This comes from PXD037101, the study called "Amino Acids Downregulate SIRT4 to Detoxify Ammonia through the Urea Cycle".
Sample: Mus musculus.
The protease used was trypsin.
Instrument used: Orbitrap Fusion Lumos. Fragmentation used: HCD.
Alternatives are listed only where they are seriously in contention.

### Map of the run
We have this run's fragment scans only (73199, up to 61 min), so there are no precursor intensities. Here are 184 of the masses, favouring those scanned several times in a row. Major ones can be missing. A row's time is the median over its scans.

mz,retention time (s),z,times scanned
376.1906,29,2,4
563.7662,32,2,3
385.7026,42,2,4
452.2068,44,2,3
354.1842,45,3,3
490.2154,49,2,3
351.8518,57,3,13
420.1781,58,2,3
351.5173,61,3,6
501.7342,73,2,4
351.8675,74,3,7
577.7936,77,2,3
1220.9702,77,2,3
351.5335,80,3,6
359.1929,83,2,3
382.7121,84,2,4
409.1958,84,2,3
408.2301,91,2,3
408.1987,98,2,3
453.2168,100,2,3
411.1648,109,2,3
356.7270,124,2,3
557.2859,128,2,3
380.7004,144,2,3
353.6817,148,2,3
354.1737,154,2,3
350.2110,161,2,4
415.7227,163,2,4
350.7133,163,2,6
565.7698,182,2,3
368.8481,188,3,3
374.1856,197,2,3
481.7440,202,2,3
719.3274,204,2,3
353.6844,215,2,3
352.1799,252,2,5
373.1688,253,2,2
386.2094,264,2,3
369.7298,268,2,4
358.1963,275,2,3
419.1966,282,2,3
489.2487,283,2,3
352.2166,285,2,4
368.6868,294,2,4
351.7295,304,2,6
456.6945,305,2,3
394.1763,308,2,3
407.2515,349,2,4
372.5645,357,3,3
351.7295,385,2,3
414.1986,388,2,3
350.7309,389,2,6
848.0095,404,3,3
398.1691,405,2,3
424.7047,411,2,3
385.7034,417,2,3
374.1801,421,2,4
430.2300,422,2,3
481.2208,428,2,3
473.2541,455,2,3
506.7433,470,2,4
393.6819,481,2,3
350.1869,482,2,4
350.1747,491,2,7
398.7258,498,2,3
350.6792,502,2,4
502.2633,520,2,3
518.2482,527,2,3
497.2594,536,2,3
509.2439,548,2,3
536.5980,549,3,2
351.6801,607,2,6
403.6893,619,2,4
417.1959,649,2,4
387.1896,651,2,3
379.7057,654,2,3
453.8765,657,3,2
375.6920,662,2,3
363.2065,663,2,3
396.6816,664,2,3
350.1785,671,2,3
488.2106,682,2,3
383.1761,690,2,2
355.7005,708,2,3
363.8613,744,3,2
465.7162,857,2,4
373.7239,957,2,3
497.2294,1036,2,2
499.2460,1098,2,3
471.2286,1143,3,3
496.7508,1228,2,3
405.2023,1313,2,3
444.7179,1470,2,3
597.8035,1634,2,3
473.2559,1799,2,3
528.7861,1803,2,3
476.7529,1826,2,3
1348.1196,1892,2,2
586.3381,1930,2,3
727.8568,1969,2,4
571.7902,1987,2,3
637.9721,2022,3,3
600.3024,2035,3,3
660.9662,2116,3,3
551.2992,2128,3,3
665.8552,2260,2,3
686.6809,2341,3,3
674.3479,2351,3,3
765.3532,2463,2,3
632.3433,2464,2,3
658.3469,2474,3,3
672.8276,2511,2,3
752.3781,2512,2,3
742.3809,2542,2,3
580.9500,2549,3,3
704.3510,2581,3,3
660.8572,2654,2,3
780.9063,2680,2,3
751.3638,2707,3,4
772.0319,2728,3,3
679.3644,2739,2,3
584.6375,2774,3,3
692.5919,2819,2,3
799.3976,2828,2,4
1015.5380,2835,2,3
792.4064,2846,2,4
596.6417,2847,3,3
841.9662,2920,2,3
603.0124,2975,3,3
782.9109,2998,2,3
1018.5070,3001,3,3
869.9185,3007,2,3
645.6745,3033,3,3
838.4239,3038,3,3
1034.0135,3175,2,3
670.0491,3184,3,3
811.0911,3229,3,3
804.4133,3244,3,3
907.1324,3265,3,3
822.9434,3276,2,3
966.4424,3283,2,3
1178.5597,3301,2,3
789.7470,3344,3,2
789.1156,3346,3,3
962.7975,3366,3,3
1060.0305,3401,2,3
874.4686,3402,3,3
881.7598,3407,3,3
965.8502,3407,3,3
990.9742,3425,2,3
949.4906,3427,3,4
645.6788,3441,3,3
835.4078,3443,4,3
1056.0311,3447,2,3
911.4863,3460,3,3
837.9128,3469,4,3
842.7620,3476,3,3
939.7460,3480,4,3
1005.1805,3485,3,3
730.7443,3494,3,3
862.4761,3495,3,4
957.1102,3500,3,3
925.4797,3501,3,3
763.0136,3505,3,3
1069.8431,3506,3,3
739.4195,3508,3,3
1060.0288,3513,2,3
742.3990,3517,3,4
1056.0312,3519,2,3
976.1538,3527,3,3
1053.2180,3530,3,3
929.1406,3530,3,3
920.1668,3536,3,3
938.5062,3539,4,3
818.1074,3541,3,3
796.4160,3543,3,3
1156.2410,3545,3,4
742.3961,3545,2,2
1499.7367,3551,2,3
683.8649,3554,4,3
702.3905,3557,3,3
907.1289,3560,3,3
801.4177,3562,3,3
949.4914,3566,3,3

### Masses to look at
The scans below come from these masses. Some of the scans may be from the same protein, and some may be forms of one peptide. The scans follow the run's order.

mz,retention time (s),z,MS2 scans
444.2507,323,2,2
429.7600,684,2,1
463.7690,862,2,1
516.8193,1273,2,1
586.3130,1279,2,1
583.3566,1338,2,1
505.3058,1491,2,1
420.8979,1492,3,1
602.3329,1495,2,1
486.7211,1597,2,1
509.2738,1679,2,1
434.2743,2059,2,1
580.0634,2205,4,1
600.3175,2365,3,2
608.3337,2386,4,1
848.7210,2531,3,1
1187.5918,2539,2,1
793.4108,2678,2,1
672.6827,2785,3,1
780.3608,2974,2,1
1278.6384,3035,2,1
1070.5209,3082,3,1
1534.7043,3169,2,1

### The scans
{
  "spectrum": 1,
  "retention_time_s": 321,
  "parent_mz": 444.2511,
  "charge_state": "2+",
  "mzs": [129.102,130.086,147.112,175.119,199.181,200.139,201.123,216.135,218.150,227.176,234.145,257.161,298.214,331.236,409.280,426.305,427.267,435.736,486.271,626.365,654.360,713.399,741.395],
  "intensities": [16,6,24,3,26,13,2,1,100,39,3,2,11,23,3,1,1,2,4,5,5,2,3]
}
Likeliest peptide: RVETPASK
Estimated probability: 0.90
Protein: Septin-9 (Septin9, Q80UG5)
Fragment assignments:
* 147.11 = y1+
* 234.15 = y2+
* 486.27 = b4+
* 654.36 = b6+
* 741.40 = b7+
* 129.10 = y1-H2O+
* 130.09 = y1-NH3+
* 216.14 = y2-H2O+
* 626.37 = a6+
* 713.40 = a7+
* 435.74 = parent-NH3++

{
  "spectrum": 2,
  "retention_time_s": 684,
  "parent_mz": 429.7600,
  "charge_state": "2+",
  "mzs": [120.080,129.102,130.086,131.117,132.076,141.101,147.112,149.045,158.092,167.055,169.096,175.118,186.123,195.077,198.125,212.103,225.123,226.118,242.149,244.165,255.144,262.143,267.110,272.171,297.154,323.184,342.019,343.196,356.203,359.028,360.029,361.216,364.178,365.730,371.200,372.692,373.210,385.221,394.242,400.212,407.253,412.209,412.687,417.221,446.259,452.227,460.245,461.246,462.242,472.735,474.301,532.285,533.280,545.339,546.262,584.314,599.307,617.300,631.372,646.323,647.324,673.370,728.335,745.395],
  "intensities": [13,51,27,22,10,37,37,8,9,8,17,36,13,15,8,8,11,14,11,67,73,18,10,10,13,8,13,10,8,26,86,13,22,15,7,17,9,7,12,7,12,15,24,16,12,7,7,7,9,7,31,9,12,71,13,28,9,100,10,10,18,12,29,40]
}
Likeliest peptide: KGQGNKVK
Estimated probability: 0.30
Protein: 85/88 kDa calcium-independent phospholipase A2 (Pla2g6, P97819), if the peptide is right
Fragment assignments:
* 147.11 = y1+
* 545.34 = y5+
* 186.12 = b2+
* 371.20 = b4+
* 129.10 = y1-H2O+
* 130.09 = y1-NH3+
* 169.10 = b2-NH3+
* 297.15 = b3-NH3+

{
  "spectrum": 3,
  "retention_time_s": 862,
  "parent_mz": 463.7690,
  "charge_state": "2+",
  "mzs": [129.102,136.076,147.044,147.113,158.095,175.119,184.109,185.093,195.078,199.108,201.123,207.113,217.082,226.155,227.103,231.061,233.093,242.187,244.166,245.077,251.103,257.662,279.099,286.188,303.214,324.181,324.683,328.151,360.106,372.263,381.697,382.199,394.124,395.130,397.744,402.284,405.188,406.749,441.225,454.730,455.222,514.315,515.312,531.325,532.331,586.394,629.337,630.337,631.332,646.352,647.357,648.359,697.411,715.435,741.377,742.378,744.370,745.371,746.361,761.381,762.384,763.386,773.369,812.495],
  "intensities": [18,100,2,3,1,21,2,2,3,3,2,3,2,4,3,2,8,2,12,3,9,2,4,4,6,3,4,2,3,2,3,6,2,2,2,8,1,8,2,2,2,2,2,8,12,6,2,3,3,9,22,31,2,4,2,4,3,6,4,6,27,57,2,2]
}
Likeliest peptide: NPETLKPK
Estimated probability: 0.99
Protein: Cytochrome c oxidase assembly protein COX16 homolog, mitochondrial (S2bpcox16, E9PVN6)
Fragment assignments:
* 147.11 = y1+
* 244.17 = y2+
* 372.26 = y3+
* 586.39 = y5+
* 715.44 = y6+
* 812.50 = y7+
* 406.75 = y7++
* 129.10 = y1-H2O+
* 226.16 = y2-H2O+
* 397.74 = y7-H2O++
* 195.08 = b2-NH3+
* 382.20 = b7-NH3++
* 184.11 = a2+
* 328.15 = int PET

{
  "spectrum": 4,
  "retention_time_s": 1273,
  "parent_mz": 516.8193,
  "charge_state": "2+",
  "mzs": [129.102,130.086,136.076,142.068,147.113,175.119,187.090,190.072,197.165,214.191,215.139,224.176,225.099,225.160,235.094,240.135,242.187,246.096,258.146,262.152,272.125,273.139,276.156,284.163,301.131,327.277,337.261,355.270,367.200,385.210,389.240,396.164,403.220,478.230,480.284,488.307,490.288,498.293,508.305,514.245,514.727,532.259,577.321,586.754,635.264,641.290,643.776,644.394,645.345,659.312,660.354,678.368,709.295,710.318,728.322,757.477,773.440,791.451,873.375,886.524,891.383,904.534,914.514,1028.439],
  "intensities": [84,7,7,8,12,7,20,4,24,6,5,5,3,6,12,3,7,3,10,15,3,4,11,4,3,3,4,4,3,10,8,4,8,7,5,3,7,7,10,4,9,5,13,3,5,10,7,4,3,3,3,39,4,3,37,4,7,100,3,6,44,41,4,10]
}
Likeliest peptide: KIITSTLEK
Estimated probability: 0.99
Protein: Peroxisomal bifunctional enzyme (Ehhadh, Q9DBM2)
Fragment assignments:
* 147.11 = y1+
* 276.16 = y2+
* 389.24 = y3+
* 490.29 = y4+
* 577.32 = y5+
* 678.37 = y6+
* 791.45 = y7+
* 904.53 = y8+
* 242.19 = b2+
* 355.27 = b3+
* 644.39 = b6+
* 757.48 = b7+
* 886.52 = b8+
* 129.10 = y1-H2O+
* 130.09 = y1-NH3+
* 258.15 = y2-H2O+
* 660.35 = y6-H2O+
* 773.44 = y7-H2O+
* 224.18 = b2-H2O+
* 225.16 = b2-NH3+
* 337.26 = b3-H2O+
* 214.19 = a2+
* 327.28 = a3+
* 508.31 = parent-NH3++
* 215.14 = int IT
* 403.22 = int ITST
Another precursor seems to contribute: MMNGSHYSYSESR/3 at m/z 516.88, with y1+ 175.12, y2+ 262.15, y4+ 478.23, y5+ 641.29, y6+ 728.32, y7+ 891.38, y8+ 1028.44

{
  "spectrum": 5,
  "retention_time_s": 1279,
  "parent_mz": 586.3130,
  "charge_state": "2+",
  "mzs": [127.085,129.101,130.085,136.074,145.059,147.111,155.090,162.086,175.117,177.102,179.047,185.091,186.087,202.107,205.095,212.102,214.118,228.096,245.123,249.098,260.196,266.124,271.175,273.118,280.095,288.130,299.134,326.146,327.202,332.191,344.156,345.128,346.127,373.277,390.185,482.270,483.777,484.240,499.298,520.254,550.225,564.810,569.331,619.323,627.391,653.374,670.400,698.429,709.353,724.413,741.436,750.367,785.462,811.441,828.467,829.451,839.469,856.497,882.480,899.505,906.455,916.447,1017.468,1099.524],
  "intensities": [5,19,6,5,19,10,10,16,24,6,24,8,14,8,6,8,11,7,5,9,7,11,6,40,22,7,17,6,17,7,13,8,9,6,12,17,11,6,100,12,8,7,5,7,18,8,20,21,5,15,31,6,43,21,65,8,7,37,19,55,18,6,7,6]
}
Likeliest peptide: SGQASAK[Carbamyl]PNLR
Estimated probability: 0.90
Protein: Peroxisomal bifunctional enzyme (Ehhadh, Q9DBM2)
Fragment assignments:
* 175.12 = y1+
* 499.30 = y4+
* 670.40 = y5+
* 741.44 = y6+
* 828.47 = y7+
* 899.51 = y8+
* 145.06 = b2+
* 273.12 = b3+
* 344.16 = b4+
* 271.18 = y2-NH3+
* 482.27 = y4-NH3+
* 653.37 = y5-NH3+
* 724.41 = y6-NH3+
* 811.44 = y7-NH3+
* 882.48 = y8-NH3+
* 326.15 = b4-H2O+
* 245.12 = a3+
* 186.09 = int GQ
* 212.10 = int PN

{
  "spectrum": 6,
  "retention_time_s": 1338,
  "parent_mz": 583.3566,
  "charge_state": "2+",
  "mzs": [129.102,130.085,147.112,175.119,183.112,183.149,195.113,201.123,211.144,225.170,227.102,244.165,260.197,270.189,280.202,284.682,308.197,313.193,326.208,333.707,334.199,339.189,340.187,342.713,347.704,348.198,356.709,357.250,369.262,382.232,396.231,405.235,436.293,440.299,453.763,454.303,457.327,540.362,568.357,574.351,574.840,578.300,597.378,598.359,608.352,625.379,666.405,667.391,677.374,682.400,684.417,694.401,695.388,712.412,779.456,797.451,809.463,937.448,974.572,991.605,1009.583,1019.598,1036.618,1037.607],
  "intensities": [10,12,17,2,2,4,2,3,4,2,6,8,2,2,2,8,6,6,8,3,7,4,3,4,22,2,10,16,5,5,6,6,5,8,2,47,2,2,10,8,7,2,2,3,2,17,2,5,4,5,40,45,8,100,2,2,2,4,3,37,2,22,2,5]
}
Likeliest peptide: RLVAQGSPPLK
Estimated probability: 0.99
Protein: Peroxisomal bifunctional enzyme (Ehhadh, Q9DBM2)
Fragment assignments:
* 147.11 = y1+
* 260.20 = y2+
* 357.25 = y3+
* 454.30 = y4+
* 598.36 = y6+
* 797.45 = y8+
* 270.19 = b2+
* 369.26 = b3+
* 440.30 = b4+
* 568.36 = b5+
* 284.68 = b5++
* 625.38 = b6+
* 313.19 = b6++
* 712.41 = b7+
* 356.71 = b7++
* 809.46 = b8+
* 405.24 = b8++
* 453.76 = b9++
* 1019.60 = b10+
* 129.10 = y1-H2O+
* 130.09 = y1-NH3+
* 436.29 = y4-H2O+
* 991.61 = y10-H2O+
* 608.35 = b6-NH3+
* 694.40 = b7-H2O+
* 695.39 = b7-NH3+
* 347.70 = b7-H2O++
* 348.20 = b7-NH3++
* 396.23 = b8-H2O++
* 540.36 = a5+
* 684.42 = a7+
* 574.35 = parent-H2O++
* 574.84 = parent-NH3++
* 183.15 = int PL-CO
* 195.11 = int PP
* 211.14 = int PL
* 308.20 = int PPL

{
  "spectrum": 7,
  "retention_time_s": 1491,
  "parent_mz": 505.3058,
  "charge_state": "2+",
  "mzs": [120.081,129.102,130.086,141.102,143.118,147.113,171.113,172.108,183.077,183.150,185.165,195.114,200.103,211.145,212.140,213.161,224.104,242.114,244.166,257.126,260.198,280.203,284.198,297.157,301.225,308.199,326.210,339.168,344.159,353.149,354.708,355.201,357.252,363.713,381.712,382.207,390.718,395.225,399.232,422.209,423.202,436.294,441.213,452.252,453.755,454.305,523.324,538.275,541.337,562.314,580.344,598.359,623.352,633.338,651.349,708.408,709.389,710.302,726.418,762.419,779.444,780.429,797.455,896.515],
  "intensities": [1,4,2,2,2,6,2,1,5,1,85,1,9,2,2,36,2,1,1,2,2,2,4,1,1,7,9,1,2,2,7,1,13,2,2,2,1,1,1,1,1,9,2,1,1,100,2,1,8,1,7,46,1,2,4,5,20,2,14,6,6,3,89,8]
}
Relative to scan 6, the neutral mass is about 156.10 Da lighter. The peaks in common include scan 6's y1+, y2+, y3+, y4+, y6+ and y8+. Moved by the same mass: scan 6's b3+ to 213.16 (b2+ here), b4+ to 284.20 (b3+ here).
Likeliest peptide: LVAQGSPPLK
Estimated probability: 0.99
Protein: Peroxisomal bifunctional enzyme (Ehhadh, Q9DBM2)
Fragment assignments:
* 147.11 = y1+
* 260.20 = y2+
* 357.25 = y3+
* 454.31 = y4+
* 541.34 = y5+
* 598.36 = y6+
* 726.42 = y7+
* 363.71 = y7++
* 797.46 = y8+
* 399.23 = y8++
* 213.16 = b2+
* 284.20 = b3+
* 129.10 = y1-H2O+
* 130.09 = y1-NH3+
* 436.29 = y4-H2O+
* 523.32 = y5-H2O+
* 580.34 = y6-H2O+
* 708.41 = y7-H2O+
* 709.39 = y7-NH3+
* 354.71 = y7-H2O++
* 355.20 = y7-NH3++
* 779.44 = y8-H2O+
* 780.43 = y8-NH3+
* 390.72 = y8-NH3++
* 452.25 = b5-NH3+
* 185.17 = a2+
* 143.12 = int VA-CO
* 171.11 = int VA
* 172.11 = int AQ-CO
* 183.15 = int PL-CO
* 195.11 = int PP
* 200.10 = int AQ
* 211.15 = int PL
* 224.10 = int GSP-H2O
* 242.11 = int GSP
* 257.13 = int AQG
* 308.20 = int PPL
* 339.17 = int GSPP
* 344.16 = int AQGS

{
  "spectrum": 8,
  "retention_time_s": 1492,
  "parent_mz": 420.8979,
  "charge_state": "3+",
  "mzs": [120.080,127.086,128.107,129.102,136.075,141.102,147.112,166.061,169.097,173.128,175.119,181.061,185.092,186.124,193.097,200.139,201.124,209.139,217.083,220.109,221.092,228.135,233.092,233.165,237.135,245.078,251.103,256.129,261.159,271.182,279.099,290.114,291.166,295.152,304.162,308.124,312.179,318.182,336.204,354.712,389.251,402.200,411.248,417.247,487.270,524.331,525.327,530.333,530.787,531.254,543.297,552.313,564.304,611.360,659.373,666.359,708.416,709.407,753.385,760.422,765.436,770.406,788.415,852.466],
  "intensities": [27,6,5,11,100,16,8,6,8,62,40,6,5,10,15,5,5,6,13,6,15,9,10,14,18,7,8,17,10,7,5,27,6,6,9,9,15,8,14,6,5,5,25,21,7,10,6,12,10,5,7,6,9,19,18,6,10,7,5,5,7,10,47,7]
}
Likeliest peptide: SISK[Carbamidomethyl]EEILER
Estimated probability: 0.75
Protein: Peroxisomal bifunctional enzyme (Ehhadh, Q9DBM2), if the peptide is right
Fragment assignments:
* 175.12 = y1+
* 304.16 = y2+
* 417.25 = y3+
* 530.33 = y4+
* 659.37 = y5+
* 788.42 = y6+
* 487.27 = y7++
* 530.79 = y8++
* 201.12 = b2+
* 770.41 = y6-H2O+
* 228.14 = b4-H2O++
* 173.13 = a2+
* 402.20 = int SK[Carbamidomethyl]E

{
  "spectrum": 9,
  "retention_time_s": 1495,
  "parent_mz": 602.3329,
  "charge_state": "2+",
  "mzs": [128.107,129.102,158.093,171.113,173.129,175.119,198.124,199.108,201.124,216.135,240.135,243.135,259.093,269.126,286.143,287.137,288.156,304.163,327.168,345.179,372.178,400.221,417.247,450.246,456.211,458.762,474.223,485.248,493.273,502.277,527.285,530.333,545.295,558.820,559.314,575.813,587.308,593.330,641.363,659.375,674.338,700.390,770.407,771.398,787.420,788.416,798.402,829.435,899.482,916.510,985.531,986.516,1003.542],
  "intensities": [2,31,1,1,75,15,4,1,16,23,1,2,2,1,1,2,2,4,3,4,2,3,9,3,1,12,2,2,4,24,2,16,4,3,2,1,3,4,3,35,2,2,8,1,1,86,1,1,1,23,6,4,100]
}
Likeliest peptide: SISKEEILER
Estimated probability: 0.99
Protein: Peroxisomal bifunctional enzyme (Ehhadh, Q9DBM2)
Fragment assignments:
* 175.12 = y1+
* 304.16 = y2+
* 417.25 = y3+
* 530.33 = y4+
* 659.38 = y5+
* 788.42 = y6+
* 916.51 = y7+
* 458.76 = y7++
* 1003.54 = y8+
* 502.28 = y8++
* 558.82 = y9++
* 201.12 = b2+
* 288.16 = b3+
* 545.30 = b5+
* 674.34 = b6+
* 787.42 = b7+
* 158.09 = y1-NH3+
* 287.14 = y2-NH3+
* 400.22 = y3-NH3+
* 641.36 = y5-H2O+
* 771.40 = y6-NH3+
* 899.48 = y7-NH3+
* 450.25 = y7-NH3++
* 985.53 = y8-H2O+
* 986.52 = y8-NH3+
* 493.27 = y8-H2O++
* 527.29 = b5-H2O+
* 173.13 = a2+
* 593.33 = parent-H2O++
* 198.12 = int SK-H2O
* 216.14 = int SK
* 243.14 = int EI
* 259.09 = int EE
* 327.17 = int SKE-H2O
* 345.18 = int SKE
* 372.18 = int EEI
* 474.22 = int SKEE

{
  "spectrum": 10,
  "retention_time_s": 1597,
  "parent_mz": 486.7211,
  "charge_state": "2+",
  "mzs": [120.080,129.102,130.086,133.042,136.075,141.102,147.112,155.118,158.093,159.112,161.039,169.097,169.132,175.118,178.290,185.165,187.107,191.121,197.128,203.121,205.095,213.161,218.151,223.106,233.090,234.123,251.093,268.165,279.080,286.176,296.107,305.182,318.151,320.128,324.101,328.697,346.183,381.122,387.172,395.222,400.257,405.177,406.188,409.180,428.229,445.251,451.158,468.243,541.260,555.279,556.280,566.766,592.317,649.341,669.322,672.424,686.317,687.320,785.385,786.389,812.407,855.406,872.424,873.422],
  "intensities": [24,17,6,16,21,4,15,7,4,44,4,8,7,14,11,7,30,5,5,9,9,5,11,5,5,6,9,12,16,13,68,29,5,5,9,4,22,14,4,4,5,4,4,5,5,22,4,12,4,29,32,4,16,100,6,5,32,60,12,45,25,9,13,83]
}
Likeliest peptide: C[Carbamidomethyl]YGFVGNR
Estimated probability: 0.99
Protein: Peroxisomal bifunctional enzyme (Ehhadh, Q9DBM2)
Fragment assignments:
* 175.12 = y1+
* 346.18 = y3+
* 445.25 = y4+
* 592.32 = y5+
* 649.34 = y6+
* 812.41 = y7+
* 324.10 = b2+
* 381.12 = b3+
* 158.09 = y1-NH3+
* 428.23 = y4-NH3+
* 133.04 = a1+
* 296.11 = a2+
* 120.08 = immonium F
* 136.08 = immonium Y

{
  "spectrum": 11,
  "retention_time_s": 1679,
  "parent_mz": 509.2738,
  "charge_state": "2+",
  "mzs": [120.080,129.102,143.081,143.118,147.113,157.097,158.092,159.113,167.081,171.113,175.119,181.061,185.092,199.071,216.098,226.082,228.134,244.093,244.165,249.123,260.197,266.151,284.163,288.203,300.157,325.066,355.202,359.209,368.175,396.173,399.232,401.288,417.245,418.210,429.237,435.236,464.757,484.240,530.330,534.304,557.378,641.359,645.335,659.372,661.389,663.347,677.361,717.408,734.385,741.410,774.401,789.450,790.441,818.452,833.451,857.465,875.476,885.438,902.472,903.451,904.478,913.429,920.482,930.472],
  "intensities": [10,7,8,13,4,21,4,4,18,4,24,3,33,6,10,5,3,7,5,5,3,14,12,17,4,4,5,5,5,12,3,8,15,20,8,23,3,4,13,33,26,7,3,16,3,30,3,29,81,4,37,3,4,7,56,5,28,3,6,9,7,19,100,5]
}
Likeliest peptide: PSVAEVPYR
Estimated probability: 0.99
Protein: Septin-9 (Septin9, Q80UG5)
Fragment assignments:
* 175.12 = y1+
* 435.24 = y3+
* 534.30 = y4+
* 663.35 = y5+
* 734.39 = y6+
* 833.45 = y7+
* 920.48 = y8+
* 185.09 = b2+
* 284.16 = b3+
* 355.20 = b4+
* 484.24 = b5+
* 158.09 = y1-NH3+
* 418.21 = y3-NH3+
* 645.34 = y5-H2O+
* 902.47 = y8-H2O+
* 903.45 = y8-NH3+
* 167.08 = b2-H2O+
* 266.15 = b3-H2O+
* 157.10 = a2+
* 143.12 = int VA-CO
* 171.11 = int VA
* 300.16 = int VAE

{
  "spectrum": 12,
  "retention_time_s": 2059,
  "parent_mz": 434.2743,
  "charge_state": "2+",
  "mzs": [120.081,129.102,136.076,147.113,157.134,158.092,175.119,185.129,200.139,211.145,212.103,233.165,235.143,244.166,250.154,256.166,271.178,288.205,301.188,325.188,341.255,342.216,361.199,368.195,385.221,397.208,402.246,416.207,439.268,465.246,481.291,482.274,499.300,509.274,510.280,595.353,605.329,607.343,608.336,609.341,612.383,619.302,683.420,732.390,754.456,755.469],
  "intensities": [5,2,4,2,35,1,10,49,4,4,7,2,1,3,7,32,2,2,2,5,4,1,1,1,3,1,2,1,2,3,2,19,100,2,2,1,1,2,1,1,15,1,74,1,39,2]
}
Likeliest peptide: LAALPVAGR
Estimated probability: 0.99
Protein: Syntaxin-17 (Stx17, Q9D614)
Fragment assignments:
* 175.12 = y1+
* 402.25 = y4+
* 499.30 = y5+
* 250.15 = y5++
* 612.38 = y6+
* 683.42 = y7+
* 342.22 = y7++
* 754.46 = y8+
* 185.13 = b2+
* 256.17 = b3+
* 158.09 = y1-NH3+
* 385.22 = y4-NH3+
* 482.27 = y5-NH3+
* 595.35 = y6-NH3+
* 157.13 = a2+
* 211.15 = int LP
* 325.19 = int PVAG

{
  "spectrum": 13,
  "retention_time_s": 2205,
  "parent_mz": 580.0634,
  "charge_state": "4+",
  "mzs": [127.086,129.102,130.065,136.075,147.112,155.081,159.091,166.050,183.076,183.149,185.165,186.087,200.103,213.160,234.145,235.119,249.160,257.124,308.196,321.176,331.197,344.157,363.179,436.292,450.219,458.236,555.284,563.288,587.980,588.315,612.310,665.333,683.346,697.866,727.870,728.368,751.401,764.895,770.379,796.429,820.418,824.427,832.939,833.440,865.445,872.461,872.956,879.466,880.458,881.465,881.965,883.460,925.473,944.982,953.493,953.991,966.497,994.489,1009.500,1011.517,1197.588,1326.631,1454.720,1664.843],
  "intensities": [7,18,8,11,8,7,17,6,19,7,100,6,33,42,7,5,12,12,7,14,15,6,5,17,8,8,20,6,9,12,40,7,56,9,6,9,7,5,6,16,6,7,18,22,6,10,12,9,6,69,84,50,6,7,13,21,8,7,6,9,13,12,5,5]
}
Likeliest peptide: LVAQGSPPLKEWQSLAGPHSSK
Estimated probability: 0.99
Protein: Peroxisomal bifunctional enzyme (Ehhadh, Q9DBM2)
Fragment assignments:
* 147.11 = y1+
* 234.15 = y2+
* 321.18 = y3+
* 458.24 = y4+
* 555.28 = y5+
* 612.31 = y6+
* 683.35 = y7+
* 796.43 = y8+
* 883.46 = y9+
* 1011.52 = y10+
* 1197.59 = y11+
* 1326.63 = y12+
* 1454.72 = y13+
* 727.87 = y13++
* 832.94 = y15++
* 881.47 = y16++
* 587.98 = y16+++
* 953.49 = y18++
* 213.16 = b2+
* 129.10 = y1-H2O+
* 665.33 = y7-H2O+
* 865.45 = y9-H2O+
* 994.49 = y10-NH3+
* 824.43 = y15-NH3++
* 872.46 = y16-H2O++
* 944.98 = y18-NH3++
* 185.17 = a2+
* 127.09 = int GP-CO
* 155.08 = int GP
* 186.09 = int QG
* 200.10 = int AQ
* 235.12 = int PH
* 257.12 = int AQG
* 308.20 = int PPL
* 344.16 = int AQGS
* 363.18 = int AGPH
* 436.29 = int PPLK
* 159.09 = immonium W
* 588.32 = y16+++ 13C
* 728.37 = y13++ 13C
* 833.44 = y15++ 13C
* 872.96 = y16-H2O++ 13C
* 881.97 = y16++ 13C
* 953.99 = y18++ 13C

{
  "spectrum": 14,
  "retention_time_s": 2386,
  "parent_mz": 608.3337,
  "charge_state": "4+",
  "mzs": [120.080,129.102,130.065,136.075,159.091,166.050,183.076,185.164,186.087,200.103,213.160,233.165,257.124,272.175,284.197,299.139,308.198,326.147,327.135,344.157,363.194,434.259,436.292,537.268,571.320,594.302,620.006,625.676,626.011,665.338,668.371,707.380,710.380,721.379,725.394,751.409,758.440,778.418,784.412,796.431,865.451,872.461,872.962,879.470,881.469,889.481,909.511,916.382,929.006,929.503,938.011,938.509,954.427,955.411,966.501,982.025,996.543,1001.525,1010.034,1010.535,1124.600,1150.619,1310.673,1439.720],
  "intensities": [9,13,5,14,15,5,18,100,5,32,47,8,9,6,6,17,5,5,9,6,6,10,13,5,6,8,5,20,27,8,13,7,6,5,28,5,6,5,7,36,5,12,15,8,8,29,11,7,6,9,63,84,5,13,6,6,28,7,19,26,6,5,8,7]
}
Against scan 13, the neutral mass is about 113.08 Da heavier. The peaks in common include scan 13's b2+. Shifted by that mass: that scan's y3+ to 434.26 (y4+ here), y4+ to 571.32 (y5+ here), y5+ to 668.37 (y6+ here), y6+ to 725.39 (y7+ here), y7+ to 796.43 (y8+ here).
Likeliest peptide: LVAQGSPPLKEWQSLAGPHSSKL
Estimated probability: 0.99
Protein: Peroxisomal bifunctional enzyme (Ehhadh, Q9DBM2)
Fragment assignments:
* 434.26 = y4+
* 571.32 = y5+
* 668.37 = y6+
* 725.39 = y7+
* 363.19 = y7++
* 796.43 = y8+
* 909.51 = y9+
* 996.54 = y10+
* 1124.60 = y11+
* 1310.67 = y12+
* 1439.72 = y13+
* 784.41 = y14++
* 889.48 = y16++
* 938.01 = y17++
* 625.68 = y17+++
* 1010.03 = y19++
* 213.16 = b2+
* 284.20 = b3+
* 707.38 = y7-H2O+
* 778.42 = y8-H2O+
* 929.01 = y17-H2O++
* 929.50 = y17-NH3++
* 1001.53 = y19-NH3++
* 1150.62 = y22-NH3++
* 872.96 = b17-H2O++
* 185.16 = a2+
* 186.09 = int QG
* 200.10 = int AQ
* 257.12 = int AQG
* 308.20 = int PPL
* 344.16 = int AQGS
* 436.29 = int PPLK
* 751.41 = int PPLKEW
* 159.09 = immonium W
* 626.01 = y17+++ 13C
* 938.51 = y17++ 13C
* 1010.54 = y19++ 13C

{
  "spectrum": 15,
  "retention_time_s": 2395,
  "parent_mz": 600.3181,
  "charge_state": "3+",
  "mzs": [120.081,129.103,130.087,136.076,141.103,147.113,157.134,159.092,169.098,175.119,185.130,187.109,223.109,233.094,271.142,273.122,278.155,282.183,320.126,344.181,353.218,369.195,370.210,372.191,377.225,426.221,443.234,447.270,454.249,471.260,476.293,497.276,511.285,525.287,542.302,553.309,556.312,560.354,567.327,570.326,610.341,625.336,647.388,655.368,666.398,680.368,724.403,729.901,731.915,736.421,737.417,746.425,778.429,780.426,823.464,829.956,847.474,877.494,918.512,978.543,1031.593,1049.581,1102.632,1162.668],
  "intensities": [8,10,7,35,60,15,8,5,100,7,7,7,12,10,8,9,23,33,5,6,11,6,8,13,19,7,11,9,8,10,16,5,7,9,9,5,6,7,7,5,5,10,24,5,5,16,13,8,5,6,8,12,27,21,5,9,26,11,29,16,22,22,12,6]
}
Likeliest peptide: YSSPTTIATVMSLSK[Carbamidomethyl]R
Estimated probability: 0.75
Protein: Peroxisomal bifunctional enzyme (Ehhadh, Q9DBM2), if the peptide is right
Fragment assignments:
* 175.12 = y1+
* 447.27 = y3+
* 560.35 = y4+
* 647.39 = y5+
* 778.43 = y6+
* 877.49 = y7+
* 978.54 = y8+
* 1049.58 = y9+
* 1162.67 = y10+
* 233.09 = b2-H2O+
* 320.13 = b3-H2O+
* 223.11 = a2+
* 136.08 = immonium Y

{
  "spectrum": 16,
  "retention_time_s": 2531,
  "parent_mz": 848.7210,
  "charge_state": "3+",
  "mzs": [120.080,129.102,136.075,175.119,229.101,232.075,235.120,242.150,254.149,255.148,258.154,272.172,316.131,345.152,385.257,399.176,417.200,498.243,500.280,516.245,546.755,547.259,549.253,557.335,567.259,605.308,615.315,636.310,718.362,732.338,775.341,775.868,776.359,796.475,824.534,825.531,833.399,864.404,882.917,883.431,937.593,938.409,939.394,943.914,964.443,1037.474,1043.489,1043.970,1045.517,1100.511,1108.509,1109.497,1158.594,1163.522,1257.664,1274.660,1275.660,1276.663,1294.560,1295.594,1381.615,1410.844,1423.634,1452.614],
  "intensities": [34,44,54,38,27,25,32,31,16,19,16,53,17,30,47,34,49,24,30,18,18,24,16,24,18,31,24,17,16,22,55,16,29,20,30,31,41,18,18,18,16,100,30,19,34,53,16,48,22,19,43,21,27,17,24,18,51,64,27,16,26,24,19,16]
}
Likeliest peptide: PMPHLAADMQASGEAVYC[Carbamidomethyl]DDIPR
Estimated probability: 0.90
Protein: Xanthine dehydrogenase/oxidase (Xdh, Q00519)
Fragment assignments:
* 175.12 = y1+
* 272.17 = y2+
* 385.26 = y3+
* 500.28 = y4+
* 615.32 = y5+
* 775.34 = y6+
* 938.41 = y7+
* 1037.47 = y8+
* 1108.51 = y9+
* 1294.56 = y11+
* 1381.62 = y12+
* 1452.61 = y13+
* 229.10 = b2+
* 718.36 = b7+
* 833.40 = b8+
* 417.20 = b8++
* 964.44 = b9+
* 546.76 = b10++
* 1163.52 = b11+
* 255.15 = y2-NH3+
* 235.12 = int PH
* 605.31 = int PHLAAD
* 136.08 = immonium Y
* 547.26 = b10++ 13C

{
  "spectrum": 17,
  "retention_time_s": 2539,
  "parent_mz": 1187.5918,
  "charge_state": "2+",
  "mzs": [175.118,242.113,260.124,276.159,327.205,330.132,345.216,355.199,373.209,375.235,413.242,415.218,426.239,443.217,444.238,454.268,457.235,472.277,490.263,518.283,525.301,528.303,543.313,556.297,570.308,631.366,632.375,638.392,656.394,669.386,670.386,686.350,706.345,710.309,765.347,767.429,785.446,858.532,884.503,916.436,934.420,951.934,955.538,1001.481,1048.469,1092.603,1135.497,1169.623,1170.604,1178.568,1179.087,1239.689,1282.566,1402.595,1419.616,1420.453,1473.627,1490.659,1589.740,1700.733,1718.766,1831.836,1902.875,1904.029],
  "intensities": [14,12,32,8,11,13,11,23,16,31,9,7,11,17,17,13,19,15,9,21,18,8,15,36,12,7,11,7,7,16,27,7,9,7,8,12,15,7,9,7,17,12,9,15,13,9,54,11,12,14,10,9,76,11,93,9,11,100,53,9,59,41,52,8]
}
Likeliest peptide: TGTIVALEVAHFSNGGNSEDLSR
Estimated probability: 0.99
Protein: Xanthine dehydrogenase/oxidase (Xdh, Q00519)
Fragment assignments:
* 175.12 = y1+
* 375.24 = y3+
* 490.26 = y4+
* 706.35 = y6+
* 934.42 = y9+
* 1048.47 = y10+
* 1135.50 = y11+
* 1282.57 = y12+
* 1419.62 = y13+
* 710.31 = y13++
* 1490.66 = y14+
* 1589.74 = y15+
* 1718.77 = y16+
* 1831.84 = y17+
* 916.44 = y17++
* 1902.88 = y18+
* 951.93 = y18++
* 1001.48 = y19++
* 260.12 = b3+
* 373.21 = b4+
* 472.28 = b5+
* 543.31 = b6+
* 656.39 = b7+
* 785.45 = b8+
* 884.50 = b9+
* 955.54 = b10+
* 1092.60 = b11+
* 1239.69 = b12+
* 1402.60 = y13-NH3+
* 1473.63 = y14-NH3+
* 1700.73 = y16-H2O+
* 242.11 = b3-H2O+
* 355.20 = b4-H2O+
* 454.27 = b5-H2O+
* 525.30 = b6-H2O+
* 638.39 = b7-H2O+
* 767.43 = b8-H2O+
* 345.22 = a4+
* 1178.57 = parent-H2O++
* 1179.09 = parent-NH3++
* 413.24 = int VALE

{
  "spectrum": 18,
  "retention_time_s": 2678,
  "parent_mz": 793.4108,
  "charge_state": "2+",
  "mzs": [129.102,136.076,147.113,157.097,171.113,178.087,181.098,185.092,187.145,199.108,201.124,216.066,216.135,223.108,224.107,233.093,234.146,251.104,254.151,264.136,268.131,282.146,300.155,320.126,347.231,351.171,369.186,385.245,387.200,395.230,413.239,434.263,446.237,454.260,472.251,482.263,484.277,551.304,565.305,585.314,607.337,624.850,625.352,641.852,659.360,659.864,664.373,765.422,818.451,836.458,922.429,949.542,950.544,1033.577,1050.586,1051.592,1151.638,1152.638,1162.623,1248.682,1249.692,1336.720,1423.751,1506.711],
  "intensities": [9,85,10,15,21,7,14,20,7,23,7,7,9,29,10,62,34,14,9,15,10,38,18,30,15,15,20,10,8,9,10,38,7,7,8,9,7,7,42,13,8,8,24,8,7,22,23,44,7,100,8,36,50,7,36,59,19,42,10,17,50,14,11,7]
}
Likeliest peptide: YSSPTTIATVMSLSK
Estimated probability: 0.99
Protein: Peroxisomal bifunctional enzyme (Ehhadh, Q9DBM2)
Fragment assignments:
* 147.11 = y1+
* 234.15 = y2+
* 347.23 = y3+
* 434.26 = y4+
* 565.31 = y5+
* 664.37 = y6+
* 765.42 = y7+
* 836.46 = y8+
* 949.54 = y9+
* 1050.59 = y10+
* 1151.64 = y11+
* 1248.68 = y12+
* 624.85 = y12++
* 251.10 = b2+
* 129.10 = y1-H2O+
* 216.14 = y2-H2O+
* 818.45 = y8-H2O+
* 659.36 = y13-H2O++
* 233.09 = b2-H2O+
* 320.13 = b3-H2O+
* 223.11 = a2+
* 157.10 = int SP-CO
* 171.11 = int PT-CO
* 181.10 = int PT-H2O
* 185.09 = int SP
* 199.11 = int PT
* 201.12 = int TV
* 282.15 = int PTT-H2O
* 300.16 = int PTT
* 385.25 = int IATV
* 413.24 = int PTTI
* 484.28 = int PTTIA
* 136.08 = immonium Y

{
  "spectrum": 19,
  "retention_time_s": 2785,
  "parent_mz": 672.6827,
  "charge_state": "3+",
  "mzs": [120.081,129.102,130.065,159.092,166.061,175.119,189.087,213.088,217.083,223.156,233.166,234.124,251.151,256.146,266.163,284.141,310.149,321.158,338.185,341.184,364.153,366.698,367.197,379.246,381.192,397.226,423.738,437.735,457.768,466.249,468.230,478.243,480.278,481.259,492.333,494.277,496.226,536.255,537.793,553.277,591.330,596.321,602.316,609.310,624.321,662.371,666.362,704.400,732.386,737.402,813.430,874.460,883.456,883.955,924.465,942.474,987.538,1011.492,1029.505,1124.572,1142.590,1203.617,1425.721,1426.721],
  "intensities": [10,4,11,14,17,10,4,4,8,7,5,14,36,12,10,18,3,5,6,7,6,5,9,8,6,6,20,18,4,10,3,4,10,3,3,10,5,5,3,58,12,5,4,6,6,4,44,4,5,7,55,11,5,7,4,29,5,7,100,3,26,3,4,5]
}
Likeliest peptide: IHKPDPWLSEFLSQYR
Estimated probability: 0.99
Protein: Peroxisomal bifunctional enzyme (Ehhadh, Q9DBM2)
Fragment assignments:
* 175.12 = y1+
* 338.19 = y2+
* 466.25 = y3+
* 553.28 = y4+
* 666.36 = y5+
* 813.43 = y6+
* 942.47 = y7+
* 1029.51 = y8+
* 1142.59 = y9+
* 1425.72 = y11+
* 883.46 = y14++
* 251.15 = b2+
* 379.25 = b3+
* 591.33 = b5+
* 874.46 = b7+
* 437.74 = b7++
* 987.54 = b8+
* 494.28 = b8++
* 537.79 = b9++
* 1203.62 = b10+
* 602.32 = b10++
* 732.39 = b12++
* 321.16 = y2-NH3+
* 536.26 = y4-NH3+
* 924.47 = y7-H2O+
* 1011.49 = y8-H2O+
* 1124.57 = y9-H2O+
* 223.16 = a2+
* 189.09 = int SE-CO
* 213.09 = int PD
* 217.08 = int SE
* 256.15 = int PW-CO
* 266.16 = int HK
* 284.14 = int PW
* 341.18 = int KPD
* 364.15 = int SEF
* 397.23 = int PWL
* 478.24 = int HKPD
* 609.31 = int PDPWL
* 120.08 = immonium F
* 159.09 = immonium W
* 883.96 = y14++ 13C
* 1426.72 = y11+ 13C

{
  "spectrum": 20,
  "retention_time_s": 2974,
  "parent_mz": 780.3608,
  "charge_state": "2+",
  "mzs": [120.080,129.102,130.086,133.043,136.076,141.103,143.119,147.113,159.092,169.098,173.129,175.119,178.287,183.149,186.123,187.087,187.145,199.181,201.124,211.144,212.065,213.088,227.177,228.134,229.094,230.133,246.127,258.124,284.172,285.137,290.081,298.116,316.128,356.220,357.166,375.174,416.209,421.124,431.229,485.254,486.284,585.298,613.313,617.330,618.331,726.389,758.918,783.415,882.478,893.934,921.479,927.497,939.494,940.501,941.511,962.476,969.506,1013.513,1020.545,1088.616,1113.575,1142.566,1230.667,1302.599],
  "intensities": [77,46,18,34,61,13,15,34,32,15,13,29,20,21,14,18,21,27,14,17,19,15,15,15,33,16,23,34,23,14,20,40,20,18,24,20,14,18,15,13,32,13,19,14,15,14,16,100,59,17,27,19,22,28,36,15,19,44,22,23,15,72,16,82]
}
Likeliest peptide: AWC[Carbamidomethyl]EMVGIQYFR
Estimated probability: 0.99
Protein: 85/88 kDa calcium-independent phospholipase A2 (Pla2g6, P97819)
Fragment assignments:
* 175.12 = y1+
* 485.25 = y3+
* 613.31 = y4+
* 726.39 = y5+
* 783.42 = y6+
* 882.48 = y7+
* 1013.51 = y8+
* 1142.57 = y9+
* 1302.60 = y10+
* 258.12 = b2+
* 230.13 = a2+
* 421.12 = int C[Carbamidomethyl]EM
* 120.08 = immonium F
* 133.04 = immonium C(cam)
* 136.08 = immonium Y
* 159.09 = immonium W

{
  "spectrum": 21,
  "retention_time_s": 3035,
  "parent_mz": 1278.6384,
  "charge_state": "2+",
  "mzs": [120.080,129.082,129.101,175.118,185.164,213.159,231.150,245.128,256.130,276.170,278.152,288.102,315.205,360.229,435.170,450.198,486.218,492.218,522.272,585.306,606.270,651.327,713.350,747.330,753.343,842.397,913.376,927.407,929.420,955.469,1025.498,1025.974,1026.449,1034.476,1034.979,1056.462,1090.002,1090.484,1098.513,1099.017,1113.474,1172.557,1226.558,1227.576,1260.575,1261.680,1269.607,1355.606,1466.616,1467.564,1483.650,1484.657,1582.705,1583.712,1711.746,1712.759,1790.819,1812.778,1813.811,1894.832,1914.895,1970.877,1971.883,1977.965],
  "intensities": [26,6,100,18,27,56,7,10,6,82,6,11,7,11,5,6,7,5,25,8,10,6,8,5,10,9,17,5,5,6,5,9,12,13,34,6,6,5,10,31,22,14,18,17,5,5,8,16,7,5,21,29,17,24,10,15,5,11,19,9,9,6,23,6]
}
Likeliest peptide: VLFKPGTTEVQELSLC[Carbamidomethyl]FGGMADR with an M+1 precursor
Estimated probability: 0.50
Alternative assignments: VLFKPGTTEVQ[Deamidated]ELSLC[Carbamidomethyl]FGGMADR, 0.45
Protein: Xanthine dehydrogenase/oxidase (Xdh, Q00519)
Fragment assignments for the first candidate:
* 175.12 = y1+
* 492.22 = y4+
* 606.27 = y6+
* 753.34 = y7+
* 913.38 = y8+
* 1026.45 = y9+
* 1113.47 = y10+
* 1226.56 = y11+
* 1355.61 = y12+
* 1483.65 = y13+
* 1582.71 = y14+
* 1711.75 = y15+
* 1970.88 = y18+
* 1034.48 = y19++
* 1098.51 = y20++
* 213.16 = b2+
* 360.23 = b3+
* 1466.62 = y13-NH3+
* 1025.97 = y19-NH3++
* 1090.00 = y20-NH3++
* 185.16 = a2+
* 1269.61 = parent-NH3++
* 256.13 = int PGT
* 486.22 = int EVQE
* 120.08 = immonium F
* 1034.98 = y19++ 13C
* 1099.02 = y20++ 13C
* 1484.66 = y13+ 13C
* 1583.71 = y14+ 13C
* 1712.76 = y15+ 13C
* 1971.88 = y18+ 13C

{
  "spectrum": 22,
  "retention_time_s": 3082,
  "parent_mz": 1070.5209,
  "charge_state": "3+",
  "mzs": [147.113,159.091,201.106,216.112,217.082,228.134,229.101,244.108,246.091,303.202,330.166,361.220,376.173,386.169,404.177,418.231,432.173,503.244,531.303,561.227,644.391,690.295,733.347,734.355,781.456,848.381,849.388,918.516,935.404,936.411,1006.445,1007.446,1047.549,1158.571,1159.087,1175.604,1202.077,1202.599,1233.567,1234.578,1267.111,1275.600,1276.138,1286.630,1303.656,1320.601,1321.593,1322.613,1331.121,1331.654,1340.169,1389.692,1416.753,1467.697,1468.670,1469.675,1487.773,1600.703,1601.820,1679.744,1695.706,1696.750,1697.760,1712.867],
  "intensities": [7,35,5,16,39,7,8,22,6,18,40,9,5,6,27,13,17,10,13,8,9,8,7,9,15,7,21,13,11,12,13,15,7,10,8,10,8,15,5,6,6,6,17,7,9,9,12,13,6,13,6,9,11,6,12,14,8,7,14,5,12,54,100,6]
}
Likeliest peptide: GMGWVQFSSQ[Deamidated]EELQNALQQEHHIIDGVK
Estimated probability: 0.50
Alternative assignments: GMGWVQFSSQEELQ[Deamidated]NALQQEHHIIDGVK, 0.25; GMGWVQFSSQEELQN[Deamidated]ALQQEHHIIDGVK, 0.20
Protein: SRA stem-loop-interacting RNA-binding protein, mitochondrial (Slirp, Q9D8T7)
Fragment assignments for the first candidate:
* 147.11 = y1+
* 303.20 = y3+
* 418.23 = y4+
* 644.39 = y6+
* 781.46 = y7+
* 918.52 = y8+
* 1047.55 = y9+
* 1175.60 = y10+
* 1303.66 = y11+
* 1416.75 = y12+
* 1487.77 = y13+
* 1601.82 = y14+
* 1159.09 = y20++
* 1202.60 = y21++
* 1276.14 = y22++
* 1340.17 = y23++
* 1389.69 = y24++
* 246.09 = b3+
* 432.17 = b4+
* 201.11 = y4-NH3++
* 1158.57 = y10-NH3+
* 1286.63 = y11-NH3+
* 1712.87 = y15-NH3+
* 1267.11 = y22-H2O++
* 1331.65 = y23-NH3++
* 1331.12 = b23-H2O++
* 404.18 = a4+
* 386.17 = int QQE
* 159.09 = immonium W

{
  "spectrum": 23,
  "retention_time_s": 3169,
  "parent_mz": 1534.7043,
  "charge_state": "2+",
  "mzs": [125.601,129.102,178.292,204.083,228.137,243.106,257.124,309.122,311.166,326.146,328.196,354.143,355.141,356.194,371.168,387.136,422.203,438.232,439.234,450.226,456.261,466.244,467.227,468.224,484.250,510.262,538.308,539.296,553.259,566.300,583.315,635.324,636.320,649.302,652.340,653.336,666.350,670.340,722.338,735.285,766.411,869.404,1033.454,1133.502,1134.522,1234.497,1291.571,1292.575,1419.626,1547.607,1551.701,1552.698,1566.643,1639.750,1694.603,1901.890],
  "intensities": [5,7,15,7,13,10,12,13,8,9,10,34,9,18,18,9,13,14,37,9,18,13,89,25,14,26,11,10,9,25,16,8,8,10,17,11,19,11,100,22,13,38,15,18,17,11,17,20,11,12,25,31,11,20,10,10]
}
Likeliest peptide: QGANIVSLPEC[Carbamidomethyl]FNSPYGTTYFPDYAEK
Estimated probability: 0.90
Protein: Omega-amidase NIT2 (Nit2, Q9JHW2)
Fragment assignments:
* 510.26 = y4+
* 722.34 = y6+
* 869.40 = y7+
* 1133.50 = y9+
* 1291.57 = y11+
* 1551.70 = y13+
* 257.12 = b3+
* 371.17 = b4+
* 484.25 = b5+
* 583.32 = b6+
* 670.34 = b7+
* 129.10 = y1-H2O+
* 354.14 = b4-NH3+
* 466.24 = b5-H2O+
* 467.23 = b5-NH3+
* 566.30 = b6-NH3+
* 652.34 = b7-H2O+
* 653.34 = b7-NH3+
* 766.41 = b8-NH3+
* 356.19 = int GANI
* 387.14 = int PEC[Carbamidomethyl]
* 1292.58 = y11+ 13C
* 1552.70 = y13+ 13C

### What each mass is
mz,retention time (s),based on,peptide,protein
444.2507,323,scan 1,RVETPASK,Septin9
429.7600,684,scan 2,KGQGNKVK (only a guess),"Pla2g6, if the peptide is right"
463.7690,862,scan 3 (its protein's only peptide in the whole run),NPETLKPK,S2bpcox16 (rests on one peptide)
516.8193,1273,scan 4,KIITSTLEK,Ehhadh
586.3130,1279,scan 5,SGQASAK[Carbamyl]PNLR,Ehhadh
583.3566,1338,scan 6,RLVAQGSPPLK,Ehhadh
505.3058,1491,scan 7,LVAQGSPPLK,Ehhadh
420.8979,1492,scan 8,SISK[Carbamidomethyl]EEILER (uncertain),"Ehhadh, if the peptide is right"
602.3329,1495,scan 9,SISKEEILER,Ehhadh
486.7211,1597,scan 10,C[Carbamidomethyl]YGFVGNR,Ehhadh
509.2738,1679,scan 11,PSVAEVPYR,Septin9
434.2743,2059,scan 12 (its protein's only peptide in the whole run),LAALPVAGR,Stx17 (rests on one peptide)
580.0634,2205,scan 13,LVAQGSPPLKEWQSLAGPHSSK,Ehhadh
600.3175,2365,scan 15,YSSPTTIATVMSLSK[Carbamidomethyl]R (uncertain),"Ehhadh, if the peptide is right"
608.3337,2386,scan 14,LVAQGSPPLKEWQSLAGPHSSKL,Ehhadh
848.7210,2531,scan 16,PMPHLAADMQASGEAVYC[Carbamidomethyl]DDIPR,Xdh
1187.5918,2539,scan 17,TGTIVALEVAHFSNGGNSEDLSR,Xdh
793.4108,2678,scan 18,YSSPTTIATVMSLSK,Ehhadh
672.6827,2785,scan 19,IHKPDPWLSEFLSQYR,Ehhadh
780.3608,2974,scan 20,AWC[Carbamidomethyl]EMVGIQYFR,Pla2g6
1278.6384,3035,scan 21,VLFKPGTTEVQELSLC[Carbamidomethyl]FGGMADR with an M+1 precursor (uncertain),Xdh
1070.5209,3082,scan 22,GMGWVQFSSQ[Deamidated]EELQNALQQEHHIIDGVK (site uncertain),Slirp
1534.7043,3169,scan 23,QGANIVSLPEC[Carbamidomethyl]FNSPYGTTYFPDYAEK,Nit2

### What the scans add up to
- Scans 1 and 11: 2 peptides of Septin-9 (Septin9, Q80UG5). These scans cover residues 165-172 and 227-235 of its 583 residues.
- Scans 4, 5, 6, 7, 9, 10, 13, 14, 18 and 19: 10 peptides of Peroxisomal bifunctional enzyme (Ehhadh, Q9DBM2). These scans cover residues 336-344, 349-359, 445-459, 471-478, 584-599, 608-617 and 695-718 of its 718 residues. Scans 8 and 15 may belong here too.
- Scans 16, 17 and 21: 3 peptides of Xanthine dehydrogenase/oxidase (Xdh, Q00519). These scans cover residues 442-464, 579-601 and 856-878 of its 1335 residues.